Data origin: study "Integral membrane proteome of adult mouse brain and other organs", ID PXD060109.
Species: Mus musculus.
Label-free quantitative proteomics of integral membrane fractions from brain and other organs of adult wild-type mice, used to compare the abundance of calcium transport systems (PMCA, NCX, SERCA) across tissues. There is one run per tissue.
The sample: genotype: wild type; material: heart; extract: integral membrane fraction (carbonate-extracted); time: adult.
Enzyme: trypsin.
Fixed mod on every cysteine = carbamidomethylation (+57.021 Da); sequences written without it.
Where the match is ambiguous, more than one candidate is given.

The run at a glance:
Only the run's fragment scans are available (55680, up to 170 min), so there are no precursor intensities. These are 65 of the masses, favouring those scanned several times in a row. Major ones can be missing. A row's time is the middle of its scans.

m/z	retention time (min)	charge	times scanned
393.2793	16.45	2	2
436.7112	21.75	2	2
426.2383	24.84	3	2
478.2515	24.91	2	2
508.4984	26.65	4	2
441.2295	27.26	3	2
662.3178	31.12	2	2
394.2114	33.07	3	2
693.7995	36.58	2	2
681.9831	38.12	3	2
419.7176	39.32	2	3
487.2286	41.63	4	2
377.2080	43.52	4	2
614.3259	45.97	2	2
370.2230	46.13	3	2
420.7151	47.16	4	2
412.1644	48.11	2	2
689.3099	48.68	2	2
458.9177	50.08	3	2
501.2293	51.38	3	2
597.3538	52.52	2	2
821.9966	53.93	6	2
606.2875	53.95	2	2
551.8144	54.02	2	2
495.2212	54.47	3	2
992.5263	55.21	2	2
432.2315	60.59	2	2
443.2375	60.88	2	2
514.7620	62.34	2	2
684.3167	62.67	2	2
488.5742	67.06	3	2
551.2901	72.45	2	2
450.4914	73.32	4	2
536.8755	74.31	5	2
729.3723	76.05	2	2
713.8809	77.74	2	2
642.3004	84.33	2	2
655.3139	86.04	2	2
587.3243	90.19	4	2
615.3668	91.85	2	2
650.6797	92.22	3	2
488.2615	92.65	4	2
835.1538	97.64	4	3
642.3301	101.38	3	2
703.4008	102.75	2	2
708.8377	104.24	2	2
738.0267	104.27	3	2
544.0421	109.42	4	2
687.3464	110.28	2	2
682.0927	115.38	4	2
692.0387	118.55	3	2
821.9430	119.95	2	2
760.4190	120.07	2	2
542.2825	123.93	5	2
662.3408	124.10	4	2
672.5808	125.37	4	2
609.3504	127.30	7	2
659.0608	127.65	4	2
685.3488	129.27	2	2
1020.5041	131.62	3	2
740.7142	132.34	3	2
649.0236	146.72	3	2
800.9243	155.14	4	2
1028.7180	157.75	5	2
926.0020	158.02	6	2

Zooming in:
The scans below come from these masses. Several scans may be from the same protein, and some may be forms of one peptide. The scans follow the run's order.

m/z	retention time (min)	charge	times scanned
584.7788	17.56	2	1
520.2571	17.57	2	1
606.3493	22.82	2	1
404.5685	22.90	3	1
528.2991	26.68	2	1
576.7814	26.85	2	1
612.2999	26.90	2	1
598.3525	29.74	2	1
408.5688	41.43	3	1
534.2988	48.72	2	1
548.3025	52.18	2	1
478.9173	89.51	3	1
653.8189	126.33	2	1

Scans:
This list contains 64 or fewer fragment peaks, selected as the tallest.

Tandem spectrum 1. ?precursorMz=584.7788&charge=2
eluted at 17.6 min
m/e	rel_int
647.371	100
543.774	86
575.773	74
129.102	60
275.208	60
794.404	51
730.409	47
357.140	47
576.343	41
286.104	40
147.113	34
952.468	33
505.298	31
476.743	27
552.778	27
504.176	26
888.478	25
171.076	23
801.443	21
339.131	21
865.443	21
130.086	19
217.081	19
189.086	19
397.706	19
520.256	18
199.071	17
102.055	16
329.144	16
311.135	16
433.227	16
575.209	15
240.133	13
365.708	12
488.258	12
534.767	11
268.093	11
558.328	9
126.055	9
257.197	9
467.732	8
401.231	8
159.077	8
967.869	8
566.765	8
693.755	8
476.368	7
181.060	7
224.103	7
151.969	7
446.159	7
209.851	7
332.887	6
Putative peptide: ESSAM[Oxidation]AATEKK 99%
Marked peaks: 102.055 is a(1)+, 129.102 is y(1)-H2O+, 130.086 is y(1)-NH3+, 147.113 is y(1)+, 159.077 is internal SA, 189.086 is a(2)+, 199.071 is b(2)-H2O+, 217.081 is b(2)+, 257.197 is y(2)-H2O+, 275.208 is y(2)+, 286.104 is b(3)-H2O+, 357.140 is b(4)-H2O+, 365.708 is y(7)-CH4SO++, 397.706 is y(7)++, 433.227 is y(8)++, 467.732 is y(9)-H2O++, 476.743 is y(9)++, 488.258 is y(10)-CH4SO++, 504.176 is b(5)-H2O+, 505.298 is y(4)+, 520.256 is y(10)++, 552.778 is prec-CH4SO++, 558.328 is y(5)-H2O+, 575.209 is b(6)-H2O+, 575.773 is prec-H2O++, 647.371 is y(6)+, 730.409 is y(7)-CH4SO+, 794.404 is y(7)+, 801.443 is y(8)-CH4SO+, 865.443 is y(8)+, 888.478 is y(9)-CH4SO+, 952.468 is y(9)+

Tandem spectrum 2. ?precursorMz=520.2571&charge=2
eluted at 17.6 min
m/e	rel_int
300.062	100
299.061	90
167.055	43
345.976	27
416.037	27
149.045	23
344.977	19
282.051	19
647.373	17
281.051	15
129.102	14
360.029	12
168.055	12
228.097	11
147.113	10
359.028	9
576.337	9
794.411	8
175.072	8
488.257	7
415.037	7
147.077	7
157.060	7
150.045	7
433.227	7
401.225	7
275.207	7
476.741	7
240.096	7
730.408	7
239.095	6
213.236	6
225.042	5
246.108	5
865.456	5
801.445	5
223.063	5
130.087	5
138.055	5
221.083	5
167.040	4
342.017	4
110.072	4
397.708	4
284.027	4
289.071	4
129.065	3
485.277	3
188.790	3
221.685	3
Relative to scan 1, the neutral mass is about 129.04 Da lighter. The peaks in common include that scan's y(1)+, y(2)+, y(6)+, y(7)+, y(7)++, y(8)+, y(8)++ and y(9)++.
Putative peptide: SSAM[Oxidation]AATEKK 99%
Marked peaks: 129.102 is y(1)-H2O+, 130.087 is y(1)-NH3+, 147.077 is a(2)+, 147.113 is y(1)+, 157.060 is b(2)-H2O+, 175.072 is b(2)+, 228.097 is b(3)-H2O+, 246.108 is b(3)+, 275.207 is y(2)+, 397.708 is y(7)++, 401.225 is y(8)-CH4SO++, 433.227 is y(8)++, 476.741 is y(9)++, 488.257 is prec-CH4SO++, 576.337 is y(5)+, 647.373 is y(6)+, 730.408 is y(7)-CH4SO+, 794.411 is y(7)+, 801.445 is y(8)-CH4SO+, 865.456 is y(8)+

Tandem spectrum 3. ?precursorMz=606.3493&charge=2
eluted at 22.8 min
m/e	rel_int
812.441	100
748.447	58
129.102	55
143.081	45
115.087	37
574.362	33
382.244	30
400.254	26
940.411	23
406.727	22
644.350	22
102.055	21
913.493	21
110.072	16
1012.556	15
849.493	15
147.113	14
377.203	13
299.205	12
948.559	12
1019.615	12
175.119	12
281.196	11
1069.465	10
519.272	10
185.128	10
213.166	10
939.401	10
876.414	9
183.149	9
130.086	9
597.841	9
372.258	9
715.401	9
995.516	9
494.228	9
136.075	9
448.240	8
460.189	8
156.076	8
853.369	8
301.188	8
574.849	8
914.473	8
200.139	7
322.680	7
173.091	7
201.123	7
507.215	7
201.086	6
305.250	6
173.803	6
Putative peptide: KAVTPAPPM[Oxidation]KR 99%
Marked peaks: 175.119 is y(1)+, 200.139 is b(2)+, 281.196 is b(3)-H2O+, 299.205 is b(3)+, 322.680 is y(5)++, 372.258 is a(4)+, 382.244 is b(4)-H2O+, 400.254 is b(4)+, 406.727 is y(7)++, 448.240 is y(8)-H2O++, 597.841 is prec-NH3++, 644.350 is y(5)+, 715.401 is y(6)+, 748.447 is y(7)-CH4SO+, 812.441 is y(7)+, 849.493 is y(8)-CH4SO+, 913.493 is y(8)+, 948.559 is y(9)-CH4SO+, 995.516 is y(9)-NH3+, 1012.556 is y(9)+

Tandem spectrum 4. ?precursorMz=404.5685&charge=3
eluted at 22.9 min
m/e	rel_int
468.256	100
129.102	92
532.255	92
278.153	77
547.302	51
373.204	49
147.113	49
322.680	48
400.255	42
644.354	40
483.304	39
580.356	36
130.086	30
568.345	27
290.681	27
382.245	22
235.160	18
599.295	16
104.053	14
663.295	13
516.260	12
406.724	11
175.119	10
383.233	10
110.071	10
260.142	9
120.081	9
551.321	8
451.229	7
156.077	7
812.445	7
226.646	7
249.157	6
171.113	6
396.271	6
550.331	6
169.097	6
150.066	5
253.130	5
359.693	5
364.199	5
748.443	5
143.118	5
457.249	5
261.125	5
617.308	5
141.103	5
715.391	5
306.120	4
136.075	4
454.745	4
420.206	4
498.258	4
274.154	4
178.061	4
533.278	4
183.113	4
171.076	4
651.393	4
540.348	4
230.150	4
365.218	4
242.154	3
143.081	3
Same neutral mass as scan 3, at another charge and at about the same time. Shared peaks include that scan's b(4)+, y(1)+, y(5)+, y(5)++, y(6)+, y(7)+ and y(7)++.
Putative peptide: KAVTPAPPM[Oxidation]KR 99%
Marked peaks: 104.053 is M immonium, 141.103 is b(3)-H2O++, 175.119 is y(1)+, 183.113 is b(2)-NH3+, 242.154 is y(4)-CH4SO++, 249.157 is b(5)++, 274.154 is y(4)++, 290.681 is y(5)-CH4SO++, 322.680 is y(5)++, 382.245 is b(4)-H2O+, 383.233 is prec-CH4SO+++, 400.255 is b(4)+, 406.724 is y(7)++, 457.249 is y(8)++, 483.304 is y(4)-CH4SO+, 540.348 is a(6)+, 547.302 is y(4)+, 550.331 is b(6)-H2O+, 551.321 is b(6)-NH3+, 568.345 is b(6)+, 580.356 is y(5)-CH4SO+, 644.354 is y(5)+, 651.393 is y(6)-CH4SO+, 715.391 is y(6)+, 748.443 is y(7)-CH4SO+, 812.445 is y(7)+

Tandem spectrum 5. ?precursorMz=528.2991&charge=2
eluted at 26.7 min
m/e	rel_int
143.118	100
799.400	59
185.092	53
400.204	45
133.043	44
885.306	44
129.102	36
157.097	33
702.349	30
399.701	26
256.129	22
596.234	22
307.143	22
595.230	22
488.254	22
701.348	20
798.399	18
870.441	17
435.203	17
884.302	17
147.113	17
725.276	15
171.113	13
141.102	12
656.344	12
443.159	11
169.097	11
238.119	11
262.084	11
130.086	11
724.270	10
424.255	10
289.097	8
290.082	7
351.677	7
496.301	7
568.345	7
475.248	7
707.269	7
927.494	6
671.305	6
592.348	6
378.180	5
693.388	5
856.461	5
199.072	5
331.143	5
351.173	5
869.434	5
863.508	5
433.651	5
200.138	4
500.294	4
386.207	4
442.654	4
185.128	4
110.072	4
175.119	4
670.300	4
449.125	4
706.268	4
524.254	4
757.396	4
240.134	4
Compared with scan 4, the neutral mass is about 156.10 Da lighter. Recurring here: that scan's b(6)+. Shifted by that mass: that scan's y(5)+ to 488.254 (y(4)+ here), y(7)+ to 656.344 (y(6)+ here).
Putative peptide: KAVTPAPPM[Oxidation]K 90%
Marked peaks: 129.102 is y(1)-H2O+, 130.086 is y(1)-NH3+, 147.113 is y(1)+, 200.138 is b(2)+, 424.255 is y(4)-CH4SO+, 488.254 is y(4)+, 496.301 is prec-CH4SO++, 568.345 is b(6)+, 592.348 is y(6)-CH4SO+, 656.344 is y(6)+, 693.388 is y(7)-CH4SO+, 757.396 is y(7)+, 856.461 is y(8)+, 927.494 is y(9)+
Likely co-fragmented peptide: GICECGACK [z=2] - 171.113 is b(2)+, 307.143 is y(2)+, 331.143 is b(3)+, 378.180 is y(3)+, 435.203 is y(4)+, 595.230 is y(5)+, 724.270 is y(6)+, 884.302 is y(7)+

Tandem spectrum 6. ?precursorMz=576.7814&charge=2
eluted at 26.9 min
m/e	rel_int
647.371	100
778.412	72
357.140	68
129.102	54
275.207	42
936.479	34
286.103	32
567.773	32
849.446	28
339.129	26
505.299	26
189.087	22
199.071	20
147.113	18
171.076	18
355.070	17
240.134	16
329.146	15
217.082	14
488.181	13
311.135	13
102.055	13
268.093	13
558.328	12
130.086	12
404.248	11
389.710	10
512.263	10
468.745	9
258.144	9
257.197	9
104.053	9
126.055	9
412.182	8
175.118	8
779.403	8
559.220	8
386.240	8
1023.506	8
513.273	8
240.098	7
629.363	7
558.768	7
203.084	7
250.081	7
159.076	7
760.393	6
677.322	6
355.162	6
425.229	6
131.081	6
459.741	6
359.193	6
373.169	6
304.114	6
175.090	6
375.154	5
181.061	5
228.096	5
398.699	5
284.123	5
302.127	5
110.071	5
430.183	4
Relative to scan 1, the neutral mass is about 15.99 Da lighter. Recurring here: scan 1's b(2)+, y(1)+, y(2)+, y(4)+ and y(6)+. Shifted by that mass, divided by the ion's charge: that scan's y(7)+ to 778.412, y(7)++ to 389.710, y(8)+ to 849.446, y(8)++ to 425.229, y(9)+ to 936.479.
Putative peptide: ESSAMAATEKK 99%
Marked peaks: 102.055 is a(1)+, 104.053 is M immonium, 129.102 is y(1)-H2O+, 130.086 is y(1)-NH3+, 131.081 is internal SA-CO, 147.113 is y(1)+, 159.076 is internal SA, 175.090 is internal AM-CO, 189.087 is a(2)+, 199.071 is b(2)-H2O+, 203.084 is internal AM, 217.082 is b(2)+, 240.134 is internal EK-H2O, 257.197 is y(2)-H2O+, 258.144 is internal EK, 275.207 is y(2)+, 286.103 is b(3)-H2O+, 304.114 is b(3)+, 357.140 is b(4)-H2O+, 359.193 is internal TEK, 373.169 is internal AATE, 375.154 is b(4)+, 386.240 is y(3)-H2O+, 389.710 is y(7)++, 404.248 is y(3)+, 425.229 is y(8)++, 459.741 is y(9)-H2O++, 468.745 is y(9)++, 488.181 is b(5)-H2O+, 505.299 is y(4)+, 512.263 is y(10)++, 558.328 is y(5)-H2O+, 559.220 is b(6)-H2O+, 567.773 is prec-H2O++, 629.363 is y(6)-H2O+, 647.371 is y(6)+, 760.393 is y(7)-H2O+, 778.412 is y(7)+, 849.446 is y(8)+, 936.479 is y(9)+, 1023.506 is y(10)+

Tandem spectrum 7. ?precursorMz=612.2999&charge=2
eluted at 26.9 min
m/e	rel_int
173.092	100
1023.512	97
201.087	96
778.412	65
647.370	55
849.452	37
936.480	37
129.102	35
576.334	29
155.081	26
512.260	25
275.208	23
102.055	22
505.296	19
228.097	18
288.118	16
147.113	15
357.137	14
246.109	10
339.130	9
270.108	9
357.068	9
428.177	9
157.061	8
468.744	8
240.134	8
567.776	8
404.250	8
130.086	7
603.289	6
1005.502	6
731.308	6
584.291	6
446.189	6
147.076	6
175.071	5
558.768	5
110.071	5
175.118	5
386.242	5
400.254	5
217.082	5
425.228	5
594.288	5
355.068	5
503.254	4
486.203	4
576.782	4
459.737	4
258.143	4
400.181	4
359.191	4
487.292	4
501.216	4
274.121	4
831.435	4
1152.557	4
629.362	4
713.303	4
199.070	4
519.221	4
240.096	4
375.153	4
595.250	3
Against scan 6, this peptide measures about 71.04 Da heavier. Recurring here: that scan's y(6)+, y(7)+, y(8)+, y(8)++, y(9)+, y(9)++, y(10)+ and y(10)++. Moved by the same mass: scan 6's b(2)+ to 288.118 (b(3)+ here), b(3)+ to 375.153 (b(4)+ here), b(4)+ to 446.189 (b(5)+ here).
Putative peptide: AESSAMAATEKK 99%
Marked peaks: 102.055 is E immonium, 129.102 is y(1)-H2O+, 130.086 is y(1)-NH3+, 147.076 is internal SS-CO, 147.113 is y(1)+, 157.061 is internal SS-H2O, 173.092 is a(2)+, 175.071 is internal SS, 199.070 is internal ES-H2O, 201.087 is b(2)+, 217.082 is internal ES, 228.097 is internal SSA-H2O, 240.134 is internal EK-H2O, 246.109 is internal SSA, 258.143 is internal EK, 270.108 is b(3)-H2O+, 274.121 is internal AMA, 275.208 is y(2)+, 288.118 is b(3)+, 357.137 is b(4)-H2O+, 359.191 is internal TEK, 375.153 is b(4)+, 386.242 is y(3)-H2O+, 404.250 is y(3)+, 425.228 is y(8)++, 428.177 is b(5)-H2O+, 446.189 is b(5)+, 459.737 is y(9)-H2O++, 468.744 is y(9)++, 503.254 is y(10)-H2O++, 505.296 is y(4)+, 512.260 is y(10)++, 567.776 is y(11)-H2O++, 576.334 is y(5)+, 576.782 is y(11)++, 603.289 is prec-H2O++, 629.362 is y(6)-H2O+, 647.370 is y(6)+, 778.412 is y(7)+, 831.435 is y(8)-H2O+, 849.452 is y(8)+, 936.480 is y(9)+, 1005.502 is y(10)-H2O+, 1023.512 is y(10)+, 1152.557 is y(11)+

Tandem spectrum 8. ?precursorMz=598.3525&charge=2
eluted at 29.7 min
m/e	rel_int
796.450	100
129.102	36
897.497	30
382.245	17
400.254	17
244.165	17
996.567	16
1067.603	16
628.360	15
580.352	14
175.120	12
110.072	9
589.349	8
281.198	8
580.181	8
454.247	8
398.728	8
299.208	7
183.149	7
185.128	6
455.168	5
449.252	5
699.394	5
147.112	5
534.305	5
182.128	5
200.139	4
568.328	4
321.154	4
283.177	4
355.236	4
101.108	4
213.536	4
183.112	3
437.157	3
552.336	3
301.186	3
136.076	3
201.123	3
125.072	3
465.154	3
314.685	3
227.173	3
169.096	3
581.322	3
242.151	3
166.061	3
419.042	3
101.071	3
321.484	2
Relative to scan 4, this peptide measures about 15.99 Da lighter. The peaks in common include that scan's b(4)+ and y(1)+. Shifted by that mass, divided by the ion's charge: scan 4's y(5)+ to 628.360, y(5)++ to 314.685, y(6)+ to 699.394, y(7)+ to 796.450, y(7)++ to 398.728.
Putative peptide: KAVTPAPPMKR 99%
Marked peaks: 101.108 is a(1)+, 169.096 is internal PA, 175.120 is y(1)+, 182.128 is b(2)-H2O+, 183.112 is b(2)-NH3+, 200.139 is b(2)+, 201.123 is internal VT, 281.198 is b(3)-H2O+, 299.208 is b(3)+, 314.685 is y(5)++, 382.245 is b(4)-H2O+, 398.728 is y(7)++, 400.254 is b(4)+, 449.252 is y(8)++, 454.247 is internal PPMK, 534.305 is y(10)++, 589.349 is prec-H2O++, 628.360 is y(5)+, 699.394 is y(6)+, 796.450 is y(7)+, 897.497 is y(8)+, 996.567 is y(9)+, 1067.603 is y(10)+

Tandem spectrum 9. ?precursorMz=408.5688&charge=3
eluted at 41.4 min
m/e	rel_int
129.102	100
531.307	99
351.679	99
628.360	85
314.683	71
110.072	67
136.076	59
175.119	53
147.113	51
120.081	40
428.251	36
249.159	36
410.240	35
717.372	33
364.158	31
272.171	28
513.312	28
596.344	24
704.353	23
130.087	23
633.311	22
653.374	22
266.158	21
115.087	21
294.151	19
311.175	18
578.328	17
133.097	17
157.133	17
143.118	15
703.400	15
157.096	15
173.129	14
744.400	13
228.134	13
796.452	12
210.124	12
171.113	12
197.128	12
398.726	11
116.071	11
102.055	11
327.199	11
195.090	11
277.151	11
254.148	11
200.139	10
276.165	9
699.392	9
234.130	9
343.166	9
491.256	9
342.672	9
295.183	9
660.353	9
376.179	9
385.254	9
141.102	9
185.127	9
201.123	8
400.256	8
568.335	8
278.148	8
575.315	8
Putative peptide: [Formyl]-KAVTPAPPMKR 45% or KAVT[Formyl]PAPPMKR 10% or something else 45%
Positional isomers that this scan does not fully resolve.
Marked peaks (best match): 129.102 is a(1)+, 143.118 is internal AV-CO, 157.096 is b(1)+, 171.113 is internal AV, 173.129 is internal VT-CO, 175.119 is y(1)+, 200.139 is a(2)+, 201.123 is internal VT, 210.124 is b(2)-H2O+, 228.134 is b(2)+, 254.148 is b(5)-H2O++, 266.158 is y(4)++, 314.683 is y(5)++, 327.199 is b(3)+, 398.726 is y(7)++, 400.256 is a(4)+, 410.240 is b(4)-H2O+, 428.251 is b(4)+, 531.307 is y(4)+, 578.328 is b(6)-H2O+, 596.344 is b(6)+, 628.360 is y(5)+, 699.392 is y(6)+, 796.452 is y(7)+

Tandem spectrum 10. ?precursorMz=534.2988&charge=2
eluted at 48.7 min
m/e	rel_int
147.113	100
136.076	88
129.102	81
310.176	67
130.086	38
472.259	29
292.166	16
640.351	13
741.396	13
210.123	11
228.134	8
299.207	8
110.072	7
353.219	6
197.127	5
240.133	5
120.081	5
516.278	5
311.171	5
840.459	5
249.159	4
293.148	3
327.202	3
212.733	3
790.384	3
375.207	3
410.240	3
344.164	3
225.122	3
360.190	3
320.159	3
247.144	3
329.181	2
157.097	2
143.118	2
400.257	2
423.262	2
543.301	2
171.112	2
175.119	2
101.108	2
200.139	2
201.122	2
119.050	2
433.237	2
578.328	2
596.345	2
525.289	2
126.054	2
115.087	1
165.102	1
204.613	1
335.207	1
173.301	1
Putative peptide: [Formyl]-KAVTPAPPMK 70% or something else 30%
Marked peaks: 101.108 is K immonium, 129.102 is a(1)+, 130.086 is y(1)-NH3+, 143.118 is internal AV-CO, 147.113 is y(1)+, 157.097 is b(1)+, 171.112 is internal AV, 200.139 is a(2)+, 201.122 is internal VT, 210.123 is b(2)-H2O+, 228.134 is b(2)+, 299.207 is a(3)+, 310.176 is b(3)-NH3+, 327.202 is b(3)+, 375.207 is y(3)+, 410.240 is b(4)-H2O+, 472.259 is y(4)+, 525.289 is prec-H2O++, 543.301 is y(5)+, 578.328 is b(6)-H2O+, 596.345 is b(6)+, 640.351 is y(6)+, 741.396 is y(7)+, 840.459 is y(8)+

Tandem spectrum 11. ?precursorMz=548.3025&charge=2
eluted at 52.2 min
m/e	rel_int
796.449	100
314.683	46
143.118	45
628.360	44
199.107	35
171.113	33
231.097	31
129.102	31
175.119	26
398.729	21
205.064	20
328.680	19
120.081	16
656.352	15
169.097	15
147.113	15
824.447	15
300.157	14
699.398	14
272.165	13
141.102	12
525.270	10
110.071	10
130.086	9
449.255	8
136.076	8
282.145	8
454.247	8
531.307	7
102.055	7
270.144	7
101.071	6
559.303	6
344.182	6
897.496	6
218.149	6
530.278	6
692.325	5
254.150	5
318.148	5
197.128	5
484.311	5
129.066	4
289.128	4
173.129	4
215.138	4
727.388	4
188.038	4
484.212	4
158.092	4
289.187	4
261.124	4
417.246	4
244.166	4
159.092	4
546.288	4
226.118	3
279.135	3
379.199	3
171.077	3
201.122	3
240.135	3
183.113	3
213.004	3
Putative peptide: no reliable match

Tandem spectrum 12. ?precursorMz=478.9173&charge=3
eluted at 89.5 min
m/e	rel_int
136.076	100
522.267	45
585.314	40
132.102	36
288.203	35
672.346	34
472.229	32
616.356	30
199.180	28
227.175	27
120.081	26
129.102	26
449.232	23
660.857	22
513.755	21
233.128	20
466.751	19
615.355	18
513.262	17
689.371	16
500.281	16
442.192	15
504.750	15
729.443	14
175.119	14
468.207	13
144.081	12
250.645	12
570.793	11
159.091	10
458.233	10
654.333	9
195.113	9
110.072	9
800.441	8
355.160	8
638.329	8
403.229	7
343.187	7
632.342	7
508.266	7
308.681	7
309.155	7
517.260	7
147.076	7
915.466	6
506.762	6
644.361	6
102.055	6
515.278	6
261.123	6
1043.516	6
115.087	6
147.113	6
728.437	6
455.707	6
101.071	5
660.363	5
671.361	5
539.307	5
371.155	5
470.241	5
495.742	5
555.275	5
Putative peptide: RWELSKDQPYL 99%
Marked peaks: 101.071 is Q immonium, 102.055 is E immonium, 132.102 is y(1)+, 136.076 is Y immonium, 159.091 is W immonium, 233.128 is internal PY-CO, 261.123 is internal PY, 343.187 is b(2)+, 449.232 is b(7)-H2O++, 458.233 is b(7)++, 472.229 is b(3)+, 513.262 is b(8)-H2O++, 513.755 is b(8)-NH3++, 522.267 is b(8)++, 570.793 is b(9)++, 585.314 is b(4)+, 654.333 is b(5)-H2O+, 672.346 is b(5)+, 800.441 is b(6)+, 915.466 is b(7)+, 1043.516 is b(8)+

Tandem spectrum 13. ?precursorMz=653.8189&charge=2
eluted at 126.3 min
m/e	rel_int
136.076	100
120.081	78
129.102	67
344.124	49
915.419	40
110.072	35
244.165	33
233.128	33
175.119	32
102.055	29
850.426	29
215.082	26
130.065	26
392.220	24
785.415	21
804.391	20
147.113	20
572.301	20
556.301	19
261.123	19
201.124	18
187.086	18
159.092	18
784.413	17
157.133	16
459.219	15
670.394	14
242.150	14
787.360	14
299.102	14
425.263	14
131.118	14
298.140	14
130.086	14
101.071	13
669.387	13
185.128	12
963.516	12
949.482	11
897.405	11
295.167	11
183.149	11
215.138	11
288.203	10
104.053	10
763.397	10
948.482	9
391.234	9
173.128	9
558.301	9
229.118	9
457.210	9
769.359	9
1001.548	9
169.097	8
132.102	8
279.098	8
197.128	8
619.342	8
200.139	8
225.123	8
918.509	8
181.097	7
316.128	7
Compared with scan 12, the neutral mass is about 128.11 Da lighter. Shared peaks include that scan's y(1)+. Moved by the same mass: scan 12's b(2)+ to 215.082 (b(1)+ here), b(3)+ to 344.124 (b(2)+ here), b(4)+ to 457.210 (b(3)+ here), b(7)+ to 787.360 (b(6)+ here), b(8)+ to 915.419 (b(7)+ here).
Putative peptide: [Formyl]-WELSKDQPYL 90%
Marked peaks: 101.071 is Q immonium, 102.055 is E immonium, 132.102 is y(1)+, 136.076 is Y immonium, 159.092 is W immonium, 187.086 is a(1)+, 215.082 is b(1)+, 295.167 is y(2)+, 316.128 is a(2)+, 344.124 is b(2)+, 392.220 is y(3)+, 457.210 is b(3)+, 459.219 is internal SKDQ, 763.397 is y(6)+, 769.359 is b(6)-H2O+, 787.360 is b(6)+, 850.426 is y(7)+, 897.405 is b(7)-H2O+, 915.419 is b(7)+, 963.516 is y(8)+

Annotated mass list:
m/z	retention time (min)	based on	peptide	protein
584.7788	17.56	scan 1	ESSAM[Oxidation]AATEKK	Ndufa7
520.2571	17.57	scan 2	SSAM[Oxidation]AATEKK	Ndufa7
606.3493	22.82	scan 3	KAVTPAPPM[Oxidation]KR	Ndufa7
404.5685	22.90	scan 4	KAVTPAPPM[Oxidation]KR	Ndufa7
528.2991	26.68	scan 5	KAVTPAPPM[Oxidation]K	Ndufa7
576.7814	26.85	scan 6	ESSAMAATEKK	Ndufa7
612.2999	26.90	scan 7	AESSAMAATEKK	Ndufa7
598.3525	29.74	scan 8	KAVTPAPPMKR	Ndufa7
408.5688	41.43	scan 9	[Formyl]-KAVTPAPPMKR (only a guess)	Ndufa7, if the peptide is right
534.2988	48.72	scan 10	[Formyl]-KAVTPAPPMK (uncertain)	Ndufa7, if the peptide is right
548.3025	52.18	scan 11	unknown	-
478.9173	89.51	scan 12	RWELSKDQPYL	Ndufa7
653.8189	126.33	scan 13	[Formyl]-WELSKDQPYL	Ndufa7

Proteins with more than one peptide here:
- Scans 1, 2, 3, 4, 5, 6, 7, 8, 12 and 13: 7 peptides of NADH dehydrogenase [ubiquinone] 1 alpha subcomplex subunit 7 (Ndufa7, Q9Z1P6). These scans cover residues 82-113 of its 113 residues. Scans 9 and 10 may belong here too.